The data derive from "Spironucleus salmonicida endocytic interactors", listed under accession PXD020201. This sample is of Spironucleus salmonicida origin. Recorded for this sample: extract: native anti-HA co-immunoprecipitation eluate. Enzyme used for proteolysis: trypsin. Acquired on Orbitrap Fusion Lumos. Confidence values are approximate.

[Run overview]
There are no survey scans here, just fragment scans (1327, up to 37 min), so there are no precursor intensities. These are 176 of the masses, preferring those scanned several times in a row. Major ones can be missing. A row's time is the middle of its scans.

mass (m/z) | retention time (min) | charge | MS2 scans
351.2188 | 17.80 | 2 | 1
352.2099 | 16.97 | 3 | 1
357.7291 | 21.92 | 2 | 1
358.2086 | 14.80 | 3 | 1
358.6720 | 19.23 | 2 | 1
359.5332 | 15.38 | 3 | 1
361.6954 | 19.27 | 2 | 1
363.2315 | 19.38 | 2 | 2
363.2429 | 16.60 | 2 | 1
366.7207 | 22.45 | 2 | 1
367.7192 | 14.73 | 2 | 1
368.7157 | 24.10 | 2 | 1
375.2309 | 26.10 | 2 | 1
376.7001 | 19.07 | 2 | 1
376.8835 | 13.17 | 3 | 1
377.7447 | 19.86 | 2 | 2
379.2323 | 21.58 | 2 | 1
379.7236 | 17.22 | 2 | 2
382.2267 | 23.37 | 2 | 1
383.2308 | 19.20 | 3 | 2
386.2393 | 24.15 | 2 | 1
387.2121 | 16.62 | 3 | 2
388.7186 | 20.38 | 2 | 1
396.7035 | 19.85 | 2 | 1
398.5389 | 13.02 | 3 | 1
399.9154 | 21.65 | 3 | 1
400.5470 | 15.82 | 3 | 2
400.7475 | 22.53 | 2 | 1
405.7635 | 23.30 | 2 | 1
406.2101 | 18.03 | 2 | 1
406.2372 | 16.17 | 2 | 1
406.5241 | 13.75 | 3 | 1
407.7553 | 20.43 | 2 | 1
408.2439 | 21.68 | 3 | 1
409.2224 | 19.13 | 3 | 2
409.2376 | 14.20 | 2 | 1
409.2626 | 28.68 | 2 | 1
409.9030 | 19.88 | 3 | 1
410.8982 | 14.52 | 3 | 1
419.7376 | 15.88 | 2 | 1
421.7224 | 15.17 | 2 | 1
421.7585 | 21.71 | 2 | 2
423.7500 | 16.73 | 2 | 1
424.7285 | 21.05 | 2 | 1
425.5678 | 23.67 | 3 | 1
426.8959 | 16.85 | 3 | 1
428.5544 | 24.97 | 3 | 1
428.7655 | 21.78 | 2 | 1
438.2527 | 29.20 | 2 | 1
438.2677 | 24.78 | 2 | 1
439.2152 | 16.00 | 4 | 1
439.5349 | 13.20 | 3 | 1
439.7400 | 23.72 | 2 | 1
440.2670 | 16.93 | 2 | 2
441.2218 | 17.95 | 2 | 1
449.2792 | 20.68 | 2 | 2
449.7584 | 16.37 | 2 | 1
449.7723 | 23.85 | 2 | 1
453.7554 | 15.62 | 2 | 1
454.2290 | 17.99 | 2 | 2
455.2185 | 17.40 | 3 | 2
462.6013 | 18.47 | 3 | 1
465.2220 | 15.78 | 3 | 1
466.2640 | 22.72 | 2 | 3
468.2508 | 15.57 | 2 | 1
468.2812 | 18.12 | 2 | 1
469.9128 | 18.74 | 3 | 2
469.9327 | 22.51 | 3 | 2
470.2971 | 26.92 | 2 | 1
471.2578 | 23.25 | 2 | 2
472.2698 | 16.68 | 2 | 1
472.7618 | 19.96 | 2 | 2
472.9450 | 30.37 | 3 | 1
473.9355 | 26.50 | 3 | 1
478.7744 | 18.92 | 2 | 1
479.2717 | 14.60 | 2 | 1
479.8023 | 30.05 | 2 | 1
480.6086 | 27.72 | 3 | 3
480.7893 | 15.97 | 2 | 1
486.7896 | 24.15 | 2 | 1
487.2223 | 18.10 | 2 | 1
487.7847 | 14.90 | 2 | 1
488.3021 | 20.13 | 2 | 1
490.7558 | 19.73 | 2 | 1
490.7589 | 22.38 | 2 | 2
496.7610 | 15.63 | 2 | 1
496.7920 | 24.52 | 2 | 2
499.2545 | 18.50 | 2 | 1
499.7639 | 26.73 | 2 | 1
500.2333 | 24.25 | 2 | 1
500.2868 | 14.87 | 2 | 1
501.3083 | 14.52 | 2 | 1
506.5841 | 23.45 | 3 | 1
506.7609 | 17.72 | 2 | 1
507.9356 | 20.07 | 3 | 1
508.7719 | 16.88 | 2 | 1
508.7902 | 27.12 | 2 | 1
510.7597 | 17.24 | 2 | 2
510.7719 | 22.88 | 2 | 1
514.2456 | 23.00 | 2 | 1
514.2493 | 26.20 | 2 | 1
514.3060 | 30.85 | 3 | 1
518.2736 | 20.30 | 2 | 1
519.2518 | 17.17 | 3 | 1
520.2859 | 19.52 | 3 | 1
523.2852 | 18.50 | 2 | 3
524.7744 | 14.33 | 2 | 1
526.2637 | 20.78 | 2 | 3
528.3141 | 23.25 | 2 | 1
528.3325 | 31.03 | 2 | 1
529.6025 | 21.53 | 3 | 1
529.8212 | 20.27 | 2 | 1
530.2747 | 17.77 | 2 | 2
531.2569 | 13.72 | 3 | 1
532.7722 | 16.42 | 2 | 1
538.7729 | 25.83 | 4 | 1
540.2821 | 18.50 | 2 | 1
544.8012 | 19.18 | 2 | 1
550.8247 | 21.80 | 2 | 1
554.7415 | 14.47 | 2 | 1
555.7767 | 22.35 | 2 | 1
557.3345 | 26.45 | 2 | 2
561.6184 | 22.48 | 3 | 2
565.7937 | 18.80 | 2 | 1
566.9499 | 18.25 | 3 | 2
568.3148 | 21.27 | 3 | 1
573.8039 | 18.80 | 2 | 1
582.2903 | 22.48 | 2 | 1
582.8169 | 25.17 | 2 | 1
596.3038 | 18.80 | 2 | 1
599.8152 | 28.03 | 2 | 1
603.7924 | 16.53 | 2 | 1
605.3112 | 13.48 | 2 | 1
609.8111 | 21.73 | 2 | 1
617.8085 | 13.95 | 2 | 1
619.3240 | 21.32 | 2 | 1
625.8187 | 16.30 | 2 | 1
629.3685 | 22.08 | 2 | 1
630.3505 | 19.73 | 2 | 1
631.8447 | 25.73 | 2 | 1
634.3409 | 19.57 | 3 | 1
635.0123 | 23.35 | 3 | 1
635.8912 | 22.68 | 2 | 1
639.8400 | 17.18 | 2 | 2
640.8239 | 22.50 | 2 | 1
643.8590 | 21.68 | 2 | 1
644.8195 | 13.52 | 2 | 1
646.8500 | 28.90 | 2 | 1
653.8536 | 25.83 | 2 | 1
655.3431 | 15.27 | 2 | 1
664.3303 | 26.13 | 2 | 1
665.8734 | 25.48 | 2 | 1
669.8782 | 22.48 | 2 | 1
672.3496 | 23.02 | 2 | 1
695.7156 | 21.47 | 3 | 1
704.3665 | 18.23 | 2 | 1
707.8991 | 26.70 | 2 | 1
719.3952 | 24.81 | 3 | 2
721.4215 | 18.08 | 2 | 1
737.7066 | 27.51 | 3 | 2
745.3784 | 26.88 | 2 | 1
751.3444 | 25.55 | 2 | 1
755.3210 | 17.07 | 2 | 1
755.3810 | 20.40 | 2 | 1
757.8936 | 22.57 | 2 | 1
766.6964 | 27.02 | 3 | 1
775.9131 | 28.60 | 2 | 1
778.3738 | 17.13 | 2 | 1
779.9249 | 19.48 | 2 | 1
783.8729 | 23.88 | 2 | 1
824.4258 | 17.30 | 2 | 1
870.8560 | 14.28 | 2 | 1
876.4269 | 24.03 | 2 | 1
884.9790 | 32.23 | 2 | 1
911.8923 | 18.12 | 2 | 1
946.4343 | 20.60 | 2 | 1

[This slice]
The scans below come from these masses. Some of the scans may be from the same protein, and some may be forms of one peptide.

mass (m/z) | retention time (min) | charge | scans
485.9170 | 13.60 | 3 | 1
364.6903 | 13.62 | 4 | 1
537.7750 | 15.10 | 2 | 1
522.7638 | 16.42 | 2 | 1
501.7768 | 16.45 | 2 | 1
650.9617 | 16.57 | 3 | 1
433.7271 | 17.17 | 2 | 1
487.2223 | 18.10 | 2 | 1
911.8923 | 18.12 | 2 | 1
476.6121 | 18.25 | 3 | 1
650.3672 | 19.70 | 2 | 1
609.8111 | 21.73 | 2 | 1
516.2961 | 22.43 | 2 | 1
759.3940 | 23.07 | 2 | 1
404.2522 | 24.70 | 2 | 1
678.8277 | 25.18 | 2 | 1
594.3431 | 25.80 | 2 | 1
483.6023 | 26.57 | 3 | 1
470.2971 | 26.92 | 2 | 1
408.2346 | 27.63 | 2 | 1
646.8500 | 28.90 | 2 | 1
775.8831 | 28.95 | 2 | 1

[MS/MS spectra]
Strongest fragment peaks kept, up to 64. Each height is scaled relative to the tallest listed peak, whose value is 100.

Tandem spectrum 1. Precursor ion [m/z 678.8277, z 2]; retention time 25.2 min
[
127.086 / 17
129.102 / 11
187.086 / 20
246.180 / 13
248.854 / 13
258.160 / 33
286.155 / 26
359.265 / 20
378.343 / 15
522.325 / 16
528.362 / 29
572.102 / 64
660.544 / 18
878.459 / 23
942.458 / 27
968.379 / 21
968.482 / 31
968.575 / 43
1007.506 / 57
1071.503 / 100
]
Plausible peptides:
1) VWEDSM(ox)AYLVK (99%)
Peak assignments:
* 129.102 = y1-H2O
* 246.180 = y2
* 258.160 = a2
* 286.155 = b2
* 359.265 = y3
* 522.325 = y4
* 878.459 = y8-CH4SO
* 942.458 = y8
* 1007.506 = y9-CH4SO
* 1071.503 = y9

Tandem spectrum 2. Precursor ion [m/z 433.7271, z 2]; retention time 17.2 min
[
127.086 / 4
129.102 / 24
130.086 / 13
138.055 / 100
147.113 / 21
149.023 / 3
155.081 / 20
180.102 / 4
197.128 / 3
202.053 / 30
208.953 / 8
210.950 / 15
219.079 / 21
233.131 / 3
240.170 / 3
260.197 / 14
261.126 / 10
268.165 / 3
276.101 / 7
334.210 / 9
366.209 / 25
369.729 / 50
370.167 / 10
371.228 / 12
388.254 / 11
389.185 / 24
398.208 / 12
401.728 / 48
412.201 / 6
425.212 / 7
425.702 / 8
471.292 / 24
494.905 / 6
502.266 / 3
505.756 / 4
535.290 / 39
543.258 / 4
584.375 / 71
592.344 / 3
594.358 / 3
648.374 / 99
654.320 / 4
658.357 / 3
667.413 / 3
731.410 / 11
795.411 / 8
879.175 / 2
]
Plausible peptides:
1) AM(ox)LM(ox)QLK (99%)
Peak assignments:
* 129.102 = y1-H2O
* 130.086 = y1-NH3
* 147.113 = y1
* 155.081 = b2-CH4SO
* 219.079 = b2
* 260.197 = y2
* 268.165 = b3-CH4SO
* 366.209 = y6-CH4SO++
* 371.228 = y3-NH3
* 388.254 = y3
* 389.185 = internal LM(ox)Q
* 398.208 = y6++
* 401.728 = precursor-CH4SO++
* 425.212 = precursor-NH3++
* 471.292 = y4-CH4SO
* 502.266 = internal LM(ox)QL
* 535.290 = y4
* 543.258 = b5-CH4SO
* 584.375 = y5-CH4SO
* 648.374 = y5
* 731.410 = y6-CH4SO
* 795.411 = y6

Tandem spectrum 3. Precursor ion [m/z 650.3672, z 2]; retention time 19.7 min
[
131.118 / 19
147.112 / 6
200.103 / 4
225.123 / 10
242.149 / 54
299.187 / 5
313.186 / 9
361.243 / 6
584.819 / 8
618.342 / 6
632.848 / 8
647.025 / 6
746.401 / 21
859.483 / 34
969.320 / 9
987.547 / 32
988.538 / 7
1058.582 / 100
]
Plausible peptides:
1) LQAQIQQETIK (99%)
Peak assignments:
* 147.112 = y1
* 200.103 = internal QA
* 225.123 = b2-NH3
* 242.149 = b2
* 313.186 = b3
* 361.243 = y3
* 584.819 = y10-H2O++
* 618.342 = y5
* 746.401 = y6
* 859.483 = y7
* 987.547 = y8
* 1058.582 = y9

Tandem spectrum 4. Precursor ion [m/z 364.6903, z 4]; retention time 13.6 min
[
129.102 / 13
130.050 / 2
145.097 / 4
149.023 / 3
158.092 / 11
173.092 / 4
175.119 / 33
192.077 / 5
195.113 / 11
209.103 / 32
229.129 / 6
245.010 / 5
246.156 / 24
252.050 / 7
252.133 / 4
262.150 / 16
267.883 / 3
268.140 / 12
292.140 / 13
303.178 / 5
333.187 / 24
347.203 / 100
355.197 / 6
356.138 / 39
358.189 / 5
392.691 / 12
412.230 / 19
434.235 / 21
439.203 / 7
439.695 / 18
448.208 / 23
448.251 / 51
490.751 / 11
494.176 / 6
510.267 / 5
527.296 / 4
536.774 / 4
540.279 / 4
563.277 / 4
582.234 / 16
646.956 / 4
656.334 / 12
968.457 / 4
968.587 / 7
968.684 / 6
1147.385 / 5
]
Plausible peptides:
1) AHM(ox)PEKGQITTAR (99%)
Peak assignments:
* 145.097 = internal TA-CO
* 158.092 = y1-NH3
* 173.092 = internal TA
* 175.119 = y1
* 209.103 = b2
* 229.129 = y2-NH3
* 246.156 = y2
* 292.140 = b3-CH4SO
* 347.203 = y3
* 355.197 = internal PEK
* 356.138 = b3
* 439.203 = b8-H2O++
* 439.695 = b8-NH3++
* 448.208 = b8++
* 448.251 = y4
* 540.279 = internal PEKGQ
* 582.234 = b5

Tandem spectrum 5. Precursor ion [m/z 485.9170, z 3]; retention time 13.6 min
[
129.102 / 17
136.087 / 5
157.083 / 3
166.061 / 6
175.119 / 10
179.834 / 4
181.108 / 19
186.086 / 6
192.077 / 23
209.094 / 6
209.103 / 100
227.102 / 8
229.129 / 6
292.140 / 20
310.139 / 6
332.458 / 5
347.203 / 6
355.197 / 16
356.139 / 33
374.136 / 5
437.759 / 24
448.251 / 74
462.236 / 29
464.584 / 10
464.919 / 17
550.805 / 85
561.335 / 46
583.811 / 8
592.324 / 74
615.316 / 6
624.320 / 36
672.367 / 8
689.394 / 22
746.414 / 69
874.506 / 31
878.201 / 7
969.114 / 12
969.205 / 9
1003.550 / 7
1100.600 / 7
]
The same neutral mass as scan 4, at another charge and at about the same time. Shared peaks include that scan's b2, b3, y1, y3 and y4.
Plausible peptides:
1) AHM(ox)PEKGQITTAR (99%)
Peak assignments:
* 175.119 = y1
* 181.108 = a2
* 186.086 = internal GQ
* 209.103 = b2
* 227.102 = b4++
* 229.129 = y2-NH3
* 292.140 = b3-CH4SO
* 347.203 = y3
* 355.197 = internal PEK
* 356.139 = b3
* 374.136 = internal M(ox)PE
* 437.759 = y8++
* 448.251 = y4
* 462.236 = y12+++
* 464.584 = precursor-CH4SO+++
* 550.805 = y10++
* 561.335 = y5
* 592.324 = y11-CH4SO++
* 615.316 = y11-H2O++
* 624.320 = y11++
* 672.367 = y6-NH3
* 689.394 = y6
* 746.414 = y7
* 874.506 = y8
* 1003.550 = y9
* 1100.600 = y10

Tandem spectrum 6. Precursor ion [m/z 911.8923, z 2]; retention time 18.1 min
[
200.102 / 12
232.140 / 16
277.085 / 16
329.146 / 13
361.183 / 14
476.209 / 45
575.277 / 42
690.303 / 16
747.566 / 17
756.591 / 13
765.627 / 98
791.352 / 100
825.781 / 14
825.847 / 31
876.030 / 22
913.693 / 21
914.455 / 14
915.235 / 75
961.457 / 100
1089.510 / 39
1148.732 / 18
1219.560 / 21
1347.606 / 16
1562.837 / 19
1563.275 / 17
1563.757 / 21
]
Plausible peptides:
1) AQEM(ox)EEQGITDVDEGR (99%)
Peak assignments:
* 200.102 = b2
* 232.140 = y2
* 277.085 = internal EM(ox)
* 329.146 = b3
* 361.183 = y3
* 476.209 = y4
* 575.277 = y5
* 690.303 = y6
* 791.352 = y7
* 961.457 = y9
* 1089.510 = y10
* 1347.606 = y12

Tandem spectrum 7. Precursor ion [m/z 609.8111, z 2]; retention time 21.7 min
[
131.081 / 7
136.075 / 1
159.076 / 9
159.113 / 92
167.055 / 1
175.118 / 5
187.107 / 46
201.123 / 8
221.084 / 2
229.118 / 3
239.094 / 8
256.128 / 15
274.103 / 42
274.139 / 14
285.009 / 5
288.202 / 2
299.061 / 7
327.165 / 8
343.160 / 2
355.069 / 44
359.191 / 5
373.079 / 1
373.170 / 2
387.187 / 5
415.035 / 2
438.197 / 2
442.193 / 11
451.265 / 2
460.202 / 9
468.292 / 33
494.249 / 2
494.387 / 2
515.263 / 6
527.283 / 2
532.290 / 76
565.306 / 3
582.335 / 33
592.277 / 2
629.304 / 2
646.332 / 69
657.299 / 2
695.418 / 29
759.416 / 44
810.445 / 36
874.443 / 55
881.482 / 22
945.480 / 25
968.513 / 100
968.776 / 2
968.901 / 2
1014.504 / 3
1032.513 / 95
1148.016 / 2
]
Plausible peptides:
1) SVSADINPM(ox)LR (99%)
Peak assignments:
* 131.081 = internal SA-CO
* 159.076 = internal SA
* 159.113 = a2
* 175.118 = y1
* 187.107 = b2
* 201.123 = internal DI-CO
* 229.118 = internal DI
* 256.128 = b3-H2O
* 274.103 = internal SAD
* 274.139 = b3
* 288.202 = y2
* 327.165 = b4-H2O
* 343.160 = internal DIN
* 373.170 = internal VSAD
* 387.187 = internal SADI
* 442.193 = b5-H2O
* 460.202 = b5
* 468.292 = y4-CH4SO
* 515.263 = y4-NH3
* 532.290 = y4
* 582.335 = y5-CH4SO
* 629.304 = y5-NH3
* 646.332 = y5
* 695.418 = y6-CH4SO
* 759.416 = y6
* 810.445 = y7-CH4SO
* 874.443 = y7
* 881.482 = y8-CH4SO
* 945.480 = y8
* 968.513 = y9-CH4SO
* 1014.504 = y9-H2O
* 1032.513 = y9

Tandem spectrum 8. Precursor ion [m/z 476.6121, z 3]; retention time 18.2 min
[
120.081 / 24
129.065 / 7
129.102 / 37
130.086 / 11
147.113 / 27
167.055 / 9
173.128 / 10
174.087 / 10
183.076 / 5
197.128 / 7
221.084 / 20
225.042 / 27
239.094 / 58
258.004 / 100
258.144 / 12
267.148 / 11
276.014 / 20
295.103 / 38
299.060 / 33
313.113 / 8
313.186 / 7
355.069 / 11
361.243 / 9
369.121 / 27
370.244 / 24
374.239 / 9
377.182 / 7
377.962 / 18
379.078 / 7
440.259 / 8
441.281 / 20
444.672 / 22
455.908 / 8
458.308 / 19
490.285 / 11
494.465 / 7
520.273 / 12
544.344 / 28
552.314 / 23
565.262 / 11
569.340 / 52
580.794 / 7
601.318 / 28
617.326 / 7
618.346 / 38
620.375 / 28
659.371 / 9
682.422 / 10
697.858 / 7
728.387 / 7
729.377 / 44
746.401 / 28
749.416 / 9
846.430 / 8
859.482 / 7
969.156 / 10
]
Compared with scan 3, the neutral mass is about 128.09 Da heavier. The peaks in common include scan 3's y1, y3, y5, y6 and y7. Shifted by that mass: scan 3's b2 to 370.244 (b3 here), b3 to 441.281 (b4 here).
Plausible peptides:
1) KLQAQIQQETIK (99%)
Peak assignments:
* 129.102 = y1-H2O
* 130.086 = y1-NH3
* 147.113 = y1
* 313.186 = internal LQA
* 361.243 = y3
* 370.244 = b3
* 441.281 = b4
* 490.285 = y4
* 552.314 = b5-NH3
* 569.340 = b5
* 601.318 = y5-NH3
* 618.346 = y5
* 682.422 = b6
* 728.387 = y6-H2O
* 729.377 = y6-NH3
* 746.401 = y6
* 859.482 = y7

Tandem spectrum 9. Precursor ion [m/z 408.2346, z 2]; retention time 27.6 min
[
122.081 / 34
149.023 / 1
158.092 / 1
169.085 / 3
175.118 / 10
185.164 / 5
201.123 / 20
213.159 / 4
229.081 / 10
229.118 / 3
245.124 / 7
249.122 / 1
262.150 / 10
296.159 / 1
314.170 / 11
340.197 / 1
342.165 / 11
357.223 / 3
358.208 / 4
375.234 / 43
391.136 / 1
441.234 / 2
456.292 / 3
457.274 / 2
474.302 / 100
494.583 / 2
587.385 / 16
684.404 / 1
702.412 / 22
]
Plausible peptides:
1) (ac)-ADIVLSR (99%)
Peak assignments:
* 158.092 = y1-NH3
* 175.118 = y1
* 185.164 = internal IV-CO
* 201.123 = internal LS
* 213.159 = internal IV
* 229.081 = b2
* 229.118 = internal DI
* 245.124 = y2-NH3
* 262.150 = y2
* 314.170 = a3
* 342.165 = b3
* 357.223 = y3-H2O
* 358.208 = y3-NH3
* 375.234 = y3
* 441.234 = b4
* 456.292 = y4-H2O
* 457.274 = y4-NH3
* 474.302 = y4
* 587.385 = y5
* 684.404 = y6-H2O
* 702.412 = y6

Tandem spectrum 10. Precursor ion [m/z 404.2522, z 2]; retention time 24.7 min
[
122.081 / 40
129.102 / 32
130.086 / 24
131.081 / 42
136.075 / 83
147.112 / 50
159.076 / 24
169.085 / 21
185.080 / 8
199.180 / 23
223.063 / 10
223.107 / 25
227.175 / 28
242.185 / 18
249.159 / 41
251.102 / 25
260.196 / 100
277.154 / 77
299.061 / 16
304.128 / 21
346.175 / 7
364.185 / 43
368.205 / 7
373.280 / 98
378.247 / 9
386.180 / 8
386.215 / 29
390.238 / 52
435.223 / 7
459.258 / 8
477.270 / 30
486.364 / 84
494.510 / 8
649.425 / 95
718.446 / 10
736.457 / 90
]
Plausible peptides:
1) ASYIILK (99%)
Peak assignments:
* 129.102 = y1-H2O
* 130.086 = y1-NH3
* 131.081 = a2
* 136.075 = imm Y
* 147.112 = y1
* 159.076 = b2
* 199.180 = internal II-CO
* 223.107 = internal SY-CO
* 227.175 = internal II
* 242.185 = y2-H2O
* 249.159 = internal YI-CO
* 251.102 = internal SY
* 260.196 = y2
* 277.154 = internal YI
* 304.128 = b3-H2O
* 346.175 = internal SYI-H2O
* 364.185 = internal SYI
* 373.280 = y3
* 390.238 = internal YII
* 435.223 = b4
* 477.270 = internal SYII
* 486.364 = y4
* 649.425 = y5
* 718.446 = y6-H2O
* 736.457 = y6

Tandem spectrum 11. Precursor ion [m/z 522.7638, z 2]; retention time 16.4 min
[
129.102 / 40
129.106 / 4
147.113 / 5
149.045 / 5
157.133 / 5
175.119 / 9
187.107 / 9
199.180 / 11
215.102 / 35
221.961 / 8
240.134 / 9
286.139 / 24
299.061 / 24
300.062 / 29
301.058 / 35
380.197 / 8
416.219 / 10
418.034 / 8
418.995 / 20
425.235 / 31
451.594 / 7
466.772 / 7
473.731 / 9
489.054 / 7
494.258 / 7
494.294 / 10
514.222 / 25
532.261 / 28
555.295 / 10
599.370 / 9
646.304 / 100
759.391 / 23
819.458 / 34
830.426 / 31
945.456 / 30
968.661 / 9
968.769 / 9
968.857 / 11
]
Plausible peptides:
1) VDALNGHYR (99%)
Peak assignments:
* 175.119 = y1
* 187.107 = a2
* 215.102 = b2
* 286.139 = b3
* 380.197 = y6++
* 532.261 = y4
* 646.304 = y5
* 759.391 = y6
* 830.426 = y7
* 945.456 = y8

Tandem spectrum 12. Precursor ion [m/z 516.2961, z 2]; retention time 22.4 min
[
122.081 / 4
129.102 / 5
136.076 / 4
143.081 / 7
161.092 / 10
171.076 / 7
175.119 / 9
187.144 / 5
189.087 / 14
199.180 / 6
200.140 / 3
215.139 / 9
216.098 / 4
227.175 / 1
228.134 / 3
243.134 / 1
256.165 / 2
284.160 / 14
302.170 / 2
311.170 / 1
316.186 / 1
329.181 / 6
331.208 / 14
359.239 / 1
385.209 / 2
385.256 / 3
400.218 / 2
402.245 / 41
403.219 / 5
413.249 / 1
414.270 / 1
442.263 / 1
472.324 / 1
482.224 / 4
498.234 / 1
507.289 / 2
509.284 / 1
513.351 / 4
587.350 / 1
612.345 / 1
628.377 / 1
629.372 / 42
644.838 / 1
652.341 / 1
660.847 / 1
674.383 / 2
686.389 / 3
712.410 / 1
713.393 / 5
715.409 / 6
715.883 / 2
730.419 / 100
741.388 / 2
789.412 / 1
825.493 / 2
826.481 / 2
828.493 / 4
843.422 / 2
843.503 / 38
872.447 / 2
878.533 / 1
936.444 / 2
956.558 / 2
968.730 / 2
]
Plausible peptides:
1) STITNIAGVR (99%)
Peak assignments:
* 161.092 = a2
* 171.076 = b2-H2O
* 175.119 = y1
* 187.144 = internal TI-CO
* 189.087 = b2
* 200.140 = internal NI-CO
* 215.139 = internal TI
* 216.098 = internal TN
* 228.134 = internal NI
* 284.160 = b3-H2O
* 302.170 = b3
* 311.170 = internal ITN-H2O
* 316.186 = internal TIT
* 329.181 = internal ITN
* 331.208 = y3
* 385.209 = b4-H2O
* 400.218 = internal TNIA
* 402.245 = y4
* 403.219 = b4
* 413.249 = y8-H2O++
* 442.263 = internal ITNI
* 507.289 = precursor-H2O++
* 629.372 = y6
* 712.410 = y7-H2O
* 713.393 = y7-NH3
* 730.419 = y7
* 825.493 = y8-H2O
* 826.481 = y8-NH3
* 843.503 = y8
Further peaks fit a co-eluting peptide: LEQLKM(ox)DSDLALR [z=3] - b2 243.134, y3 359.239, y4 472.324, y5 587.350, y6 674.383, y7 789.412, y8 936.444

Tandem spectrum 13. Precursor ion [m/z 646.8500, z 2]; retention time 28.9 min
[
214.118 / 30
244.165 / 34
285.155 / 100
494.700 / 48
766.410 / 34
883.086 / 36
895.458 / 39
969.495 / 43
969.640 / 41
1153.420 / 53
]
Plausible peptides:
1) VNALEYVM(ox)IPK (99%)
Peak assignments:
* 214.118 = b2
* 244.165 = y2
* 285.155 = b3
* 766.410 = y6
* 895.458 = y7

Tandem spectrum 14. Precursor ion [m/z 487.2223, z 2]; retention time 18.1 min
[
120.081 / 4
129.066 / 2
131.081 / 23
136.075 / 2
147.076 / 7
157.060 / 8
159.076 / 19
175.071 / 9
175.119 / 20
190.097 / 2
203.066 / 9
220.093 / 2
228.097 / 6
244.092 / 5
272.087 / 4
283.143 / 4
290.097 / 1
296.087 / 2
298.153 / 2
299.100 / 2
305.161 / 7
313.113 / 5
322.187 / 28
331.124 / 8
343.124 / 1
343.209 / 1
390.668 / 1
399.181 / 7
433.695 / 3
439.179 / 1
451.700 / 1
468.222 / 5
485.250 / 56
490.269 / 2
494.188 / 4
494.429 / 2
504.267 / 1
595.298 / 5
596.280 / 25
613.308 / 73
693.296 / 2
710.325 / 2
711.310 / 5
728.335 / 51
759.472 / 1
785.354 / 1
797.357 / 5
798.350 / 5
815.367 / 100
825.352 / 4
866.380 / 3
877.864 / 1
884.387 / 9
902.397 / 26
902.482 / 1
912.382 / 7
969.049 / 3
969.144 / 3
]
Plausible peptides:
1) ASSDQYFR (99%)
Peak assignments:
* 120.081 = imm F
* 131.081 = a2
* 136.075 = imm Y
* 147.076 = internal SS-CO
* 157.060 = internal SS-H2O
* 159.076 = b2
* 175.071 = internal SS
* 175.119 = y1
* 203.066 = internal SD
* 228.097 = b3-H2O
* 244.092 = internal DQ
* 272.087 = internal SSD-H2O
* 290.097 = internal SSD
* 305.161 = y2-NH3
* 313.113 = internal SDQ-H2O
* 322.187 = y2
* 331.124 = internal SDQ
* 343.124 = b4-H2O
* 399.181 = y6-H2O++
* 451.700 = y7++
* 468.222 = y3-NH3
* 485.250 = y3
* 494.188 = internal SDQY
* 595.298 = y4-H2O
* 596.280 = y4-NH3
* 613.308 = y4
* 710.325 = y5-H2O
* 711.310 = y5-NH3
* 728.335 = y5
* 797.357 = y6-H2O
* 815.367 = y6
* 884.387 = y7-H2O
* 902.397 = y7

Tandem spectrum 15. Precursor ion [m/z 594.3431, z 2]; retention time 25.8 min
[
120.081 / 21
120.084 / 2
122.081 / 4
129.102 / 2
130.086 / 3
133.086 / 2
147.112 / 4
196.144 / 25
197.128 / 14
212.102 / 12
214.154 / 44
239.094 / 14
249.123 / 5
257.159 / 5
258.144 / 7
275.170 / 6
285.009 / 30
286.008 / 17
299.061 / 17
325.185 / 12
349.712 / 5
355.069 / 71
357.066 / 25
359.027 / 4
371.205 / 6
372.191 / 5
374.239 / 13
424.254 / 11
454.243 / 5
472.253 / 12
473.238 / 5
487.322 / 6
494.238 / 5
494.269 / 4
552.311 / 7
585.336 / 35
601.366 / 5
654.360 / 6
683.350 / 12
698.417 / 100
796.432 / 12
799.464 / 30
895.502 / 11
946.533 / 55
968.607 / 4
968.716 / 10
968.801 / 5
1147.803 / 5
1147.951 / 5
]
Plausible peptides:
1) QIFTPNLVQK (99%)
Peak assignments:
* 120.081 = imm F
* 129.102 = y1-H2O
* 130.086 = y1-NH3
* 147.112 = y1
* 212.102 = internal PN
* 214.154 = a2
* 249.123 = internal FT
* 257.159 = y2-H2O
* 258.144 = y2-NH3
* 275.170 = y2
* 325.185 = internal PNL
* 349.712 = y6++
* 371.205 = b3-H2O
* 372.191 = b3-NH3
* 374.239 = y3
* 424.254 = internal PNLV
* 472.253 = b4-H2O
* 473.238 = b4-NH3
* 487.322 = y4
* 552.311 = internal PNLVQ
* 585.336 = precursor-H2O++
* 601.366 = y5
* 683.350 = b6-H2O
* 698.417 = y6
* 796.432 = b7-H2O
* 799.464 = y7
* 895.502 = b8-H2O
* 946.533 = y8

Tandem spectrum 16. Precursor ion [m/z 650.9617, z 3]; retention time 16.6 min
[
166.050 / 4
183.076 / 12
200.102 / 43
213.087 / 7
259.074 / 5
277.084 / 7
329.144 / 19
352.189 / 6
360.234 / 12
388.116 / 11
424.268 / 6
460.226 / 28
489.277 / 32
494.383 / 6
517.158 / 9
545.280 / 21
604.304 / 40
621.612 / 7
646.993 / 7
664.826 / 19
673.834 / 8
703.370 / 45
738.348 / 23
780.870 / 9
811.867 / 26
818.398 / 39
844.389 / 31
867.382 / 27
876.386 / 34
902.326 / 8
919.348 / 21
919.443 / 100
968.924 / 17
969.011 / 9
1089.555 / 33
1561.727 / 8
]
Relative to scan 6, this peptide measures about 128.09 Da heavier. Recurring here: scan 6's b2 and b3. Shifted by that mass: scan 6's y2 to 360.234 (y3 here), y3 to 489.277 (y4 here), y4 to 604.304 (y5 here), y5 to 703.370 (y6 here), y6 to 818.398 (y7 here).
Plausible peptides:
1) AQEM(ox)EEQGITDVDEGRK (99%)
Peak assignments:
* 183.076 = b2-NH3
* 200.102 = b2
* 259.074 = internal EM(ox)-H2O
* 277.084 = internal EM(ox)
* 329.144 = b3
* 352.189 = y6++
* 360.234 = y3
* 460.226 = y8++
* 489.277 = y4
* 545.280 = y10++
* 604.304 = y5
* 664.826 = y12-H2O++
* 673.834 = y12++
* 703.370 = y6
* 738.348 = y13++
* 811.867 = y14++
* 818.398 = y7
* 844.389 = y15-CH4SO++
* 867.382 = y15-H2O++
* 876.386 = y15++
* 919.348 = b8
* 919.443 = y8
* 1089.555 = y10

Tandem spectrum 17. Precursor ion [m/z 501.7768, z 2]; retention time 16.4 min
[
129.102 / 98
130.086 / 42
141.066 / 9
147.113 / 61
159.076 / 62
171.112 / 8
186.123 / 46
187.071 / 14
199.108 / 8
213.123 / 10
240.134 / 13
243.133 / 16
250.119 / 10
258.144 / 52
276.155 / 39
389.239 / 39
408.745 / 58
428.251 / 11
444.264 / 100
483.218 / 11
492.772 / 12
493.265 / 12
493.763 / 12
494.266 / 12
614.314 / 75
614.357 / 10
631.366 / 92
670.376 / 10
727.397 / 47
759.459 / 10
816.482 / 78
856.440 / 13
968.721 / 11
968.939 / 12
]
Plausible peptides:
1) DAGKEILEK (99%)
Peak assignments:
* 129.102 = y1-H2O
* 130.086 = y1-NH3
* 147.113 = y1
* 159.076 = a2
* 186.123 = internal GK
* 187.071 = b2
* 243.133 = internal EI
* 258.144 = y2-H2O
* 276.155 = y2
* 389.239 = y3
* 408.745 = y7++
* 428.251 = internal GKEI
* 444.264 = y8++
* 483.218 = b5-H2O
* 492.772 = precursor-H2O++
* 493.265 = precursor-NH3++
* 493.763 = precursor-NH3++ M+1
* 494.266 = precursor-NH3++ M+2
* 614.314 = b6
* 631.366 = y5
* 727.397 = b7
* 759.459 = y6
* 816.482 = y7
* 856.440 = b8

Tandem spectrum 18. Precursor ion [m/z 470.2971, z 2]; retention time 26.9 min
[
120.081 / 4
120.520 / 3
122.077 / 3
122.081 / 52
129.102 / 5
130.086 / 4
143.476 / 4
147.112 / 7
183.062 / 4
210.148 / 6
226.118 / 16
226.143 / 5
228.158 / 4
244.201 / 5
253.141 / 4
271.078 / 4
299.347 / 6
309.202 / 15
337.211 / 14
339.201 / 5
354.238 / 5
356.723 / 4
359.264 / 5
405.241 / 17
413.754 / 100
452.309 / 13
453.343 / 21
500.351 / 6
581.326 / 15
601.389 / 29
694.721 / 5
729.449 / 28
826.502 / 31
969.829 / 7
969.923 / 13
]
Plausible peptides:
1) LPQLEIVK (99%)
Peak assignments:
* 129.102 = y1-H2O
* 130.086 = y1-NH3
* 147.112 = y1
* 226.118 = internal PQ
* 339.201 = b3
* 359.264 = y3
* 405.241 = y7-NH3++
* 413.754 = y7++
* 581.326 = b5
* 601.389 = y5
* 729.449 = y6
* 826.502 = y7

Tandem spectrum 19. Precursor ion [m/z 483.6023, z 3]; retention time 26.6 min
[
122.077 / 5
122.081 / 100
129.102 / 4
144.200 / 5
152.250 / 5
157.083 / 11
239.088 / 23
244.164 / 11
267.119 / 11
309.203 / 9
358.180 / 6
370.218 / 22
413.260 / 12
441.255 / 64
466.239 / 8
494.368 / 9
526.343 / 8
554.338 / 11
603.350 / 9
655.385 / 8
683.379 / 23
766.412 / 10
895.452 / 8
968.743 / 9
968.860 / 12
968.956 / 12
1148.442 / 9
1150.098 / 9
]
Against scan 13, this peptide measures about 156.10 Da heavier. The peaks in common include that scan's y2, y6 and y7. Shifted by that mass: that scan's b2 to 370.218 (b3 here), b3 to 441.255 (b4 here).
Plausible peptides:
1) RVNALEYVM(ox)IPK (99%)
Peak assignments:
* 129.102 = y1-H2O
* 244.164 = y2
* 358.180 = internal M(ox)IP
* 370.218 = b3
* 413.260 = a4
* 441.255 = b4
* 526.343 = a5
* 554.338 = b5
* 603.350 = y5
* 655.385 = a6
* 683.379 = b6
* 766.412 = y6
* 895.452 = y7

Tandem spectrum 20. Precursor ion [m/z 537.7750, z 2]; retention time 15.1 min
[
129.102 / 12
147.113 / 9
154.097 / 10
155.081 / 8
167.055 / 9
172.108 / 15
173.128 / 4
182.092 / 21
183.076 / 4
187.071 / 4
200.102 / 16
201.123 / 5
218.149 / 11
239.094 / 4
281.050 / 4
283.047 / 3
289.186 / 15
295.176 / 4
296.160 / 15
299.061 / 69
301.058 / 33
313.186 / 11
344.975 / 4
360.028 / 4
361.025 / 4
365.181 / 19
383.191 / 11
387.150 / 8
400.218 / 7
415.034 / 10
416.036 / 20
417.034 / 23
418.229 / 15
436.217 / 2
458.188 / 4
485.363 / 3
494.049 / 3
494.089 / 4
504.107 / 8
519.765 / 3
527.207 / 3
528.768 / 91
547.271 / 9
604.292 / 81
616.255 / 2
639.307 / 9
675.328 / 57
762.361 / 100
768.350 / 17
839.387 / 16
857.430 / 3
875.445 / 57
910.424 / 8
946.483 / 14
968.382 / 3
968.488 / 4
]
Plausible peptides:
1) QALSAGEEAAK (99%)
Peak assignments:
* 129.102 = y1-H2O
* 147.113 = y1
* 172.108 = a2
* 182.092 = b2-H2O
* 183.076 = b2-NH3
* 187.071 = internal GE
* 200.102 = b2
* 201.123 = y2-NH3
* 218.149 = y2
* 289.186 = y3
* 295.176 = b3-H2O
* 296.160 = b3-NH3
* 313.186 = b3
* 383.191 = b4-NH3
* 387.150 = internal AGEE
* 400.218 = b4
* 418.229 = y4
* 528.768 = precursor-H2O++
* 547.271 = y5
* 604.292 = y6
* 639.307 = b7-H2O
* 675.328 = y7
* 762.361 = y8
* 768.350 = b8-H2O
* 839.387 = b9-H2O
* 857.430 = y9-H2O
* 875.445 = y9
* 910.424 = b10-H2O
* 946.483 = y10

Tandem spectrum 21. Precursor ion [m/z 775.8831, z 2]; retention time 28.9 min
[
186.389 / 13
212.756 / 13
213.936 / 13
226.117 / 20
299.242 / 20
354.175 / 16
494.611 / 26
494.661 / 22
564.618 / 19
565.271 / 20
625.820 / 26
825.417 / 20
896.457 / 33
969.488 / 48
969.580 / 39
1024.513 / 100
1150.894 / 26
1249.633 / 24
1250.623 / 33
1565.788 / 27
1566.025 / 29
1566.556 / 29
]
Plausible peptides:
1) DSVPQQAFIDQFR (90%)
Peak assignments:
* 354.175 = internal PQQ
* 565.271 = y4
* 825.417 = y6
* 896.457 = y7
* 1024.513 = y8
* 1249.633 = y10

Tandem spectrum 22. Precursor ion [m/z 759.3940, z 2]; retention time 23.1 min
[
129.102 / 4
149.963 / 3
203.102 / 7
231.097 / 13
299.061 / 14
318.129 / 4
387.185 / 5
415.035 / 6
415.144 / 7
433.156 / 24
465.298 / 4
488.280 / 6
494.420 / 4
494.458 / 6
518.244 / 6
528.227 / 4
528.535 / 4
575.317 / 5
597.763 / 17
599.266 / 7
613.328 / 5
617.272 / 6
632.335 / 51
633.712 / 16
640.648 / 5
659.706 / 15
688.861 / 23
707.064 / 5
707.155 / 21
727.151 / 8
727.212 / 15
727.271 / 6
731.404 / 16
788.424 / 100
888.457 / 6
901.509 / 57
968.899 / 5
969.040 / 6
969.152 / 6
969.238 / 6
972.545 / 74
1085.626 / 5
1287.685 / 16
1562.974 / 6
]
Plausible peptides:
1) TESDIALGVGSGGAGVK (99%)
Peak assignments:
* 129.102 = y1-H2O
* 203.102 = a2
* 231.097 = b2
* 318.129 = b3
* 387.185 = internal SDIA
* 415.144 = b4-H2O
* 433.156 = b4
* 488.280 = y6
* 528.227 = b5-H2O
* 575.317 = y7
* 599.266 = b6-H2O
* 617.272 = b6
* 632.335 = y8
* 731.404 = y9
* 788.424 = y10
* 901.509 = y11
* 972.545 = y12
* 1085.626 = y13
* 1287.685 = y15

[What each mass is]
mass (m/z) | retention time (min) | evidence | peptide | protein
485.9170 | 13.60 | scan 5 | AHM(ox)PEKGQITTAR | Eukaryotic translation initiation factor 2 alpha subunit (V6LW02)
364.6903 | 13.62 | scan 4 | AHM(ox)PEKGQITTAR | Eukaryotic translation initiation factor 2 alpha subunit (V6LW02)
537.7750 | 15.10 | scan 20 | QALSAGEEAAK | Eukaryotic translation initiation factor 2 alpha subunit (V6LW02)
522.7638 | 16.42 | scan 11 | VDALNGHYR | ATP synthase subunit D (V6LFK1)
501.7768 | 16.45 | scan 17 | DAGKEILEK | Eukaryotic translation initiation factor 2 alpha subunit (V6LW02)
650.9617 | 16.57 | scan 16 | AQEM(ox)EEQGITDVDEGRK | ATP synthase subunit D (V6LFK1)
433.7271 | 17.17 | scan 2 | AM(ox)LM(ox)QLK | ATP synthase subunit D (V6LFK1)
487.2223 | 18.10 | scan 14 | ASSDQYFR | Eukaryotic translation initiation factor 2 alpha subunit (V6LW02)
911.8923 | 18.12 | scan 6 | AQEM(ox)EEQGITDVDEGR | ATP synthase subunit D (V6LFK1)
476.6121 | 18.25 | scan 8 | KLQAQIQQETIK | ATP synthase subunit D (V6LFK1)
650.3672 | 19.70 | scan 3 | LQAQIQQETIK | ATP synthase subunit D (V6LFK1)
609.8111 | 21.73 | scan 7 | SVSADINPM(ox)LR | ATP synthase subunit D (V6LFK1)
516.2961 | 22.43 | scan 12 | STITNIAGVR | ATP synthase subunit D (V6LFK1)
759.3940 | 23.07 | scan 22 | TESDIALGVGSGGAGVK | ATP synthase subunit D (V6LFK1)
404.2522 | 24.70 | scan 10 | ASYIILK | Eukaryotic translation initiation factor 2 alpha subunit (V6LW02)
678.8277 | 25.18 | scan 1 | VWEDSM(ox)AYLVK | ATP synthase subunit D (V6LFK1)
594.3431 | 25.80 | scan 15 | QIFTPNLVQK | Eukaryotic translation initiation factor 2 alpha subunit (V6LW02)
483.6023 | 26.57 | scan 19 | RVNALEYVM(ox)IPK | ATP synthase subunit D (V6LFK1)
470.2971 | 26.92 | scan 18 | LPQLEIVK | ATP synthase subunit D (V6LFK1)
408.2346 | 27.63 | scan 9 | (ac)-ADIVLSR | Eukaryotic translation initiation factor 2 alpha subunit (V6LW02)
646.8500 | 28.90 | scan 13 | VNALEYVM(ox)IPK | ATP synthase subunit D (V6LFK1)
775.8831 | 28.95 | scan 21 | DSVPQQAFIDQFR | Eukaryotic translation initiation factor 2 alpha subunit (V6LW02)

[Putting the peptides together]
- Scans 1, 2, 3, 6, 7, 8, 11, 12, 13, 16, 18, 19 and 22: 13 peptides of ATP synthase subunit D (SS50377_16994, V6LFK1). These scans cover residues 9-15, 32-52, 70-80, 93-127, 132-142, 163-174 and 205-221 of its 240 residues.
- Scans 4, 5, 9, 10, 14, 15, 17, 20 and 21: 8 peptides of Eukaryotic translation initiation factor 2 alpha subunit (SS50377_11376, V6LW02). These scans cover residues 2-8, 12-24, 104-110, 176-196, 230-250 and 274-282 of its 311 residues.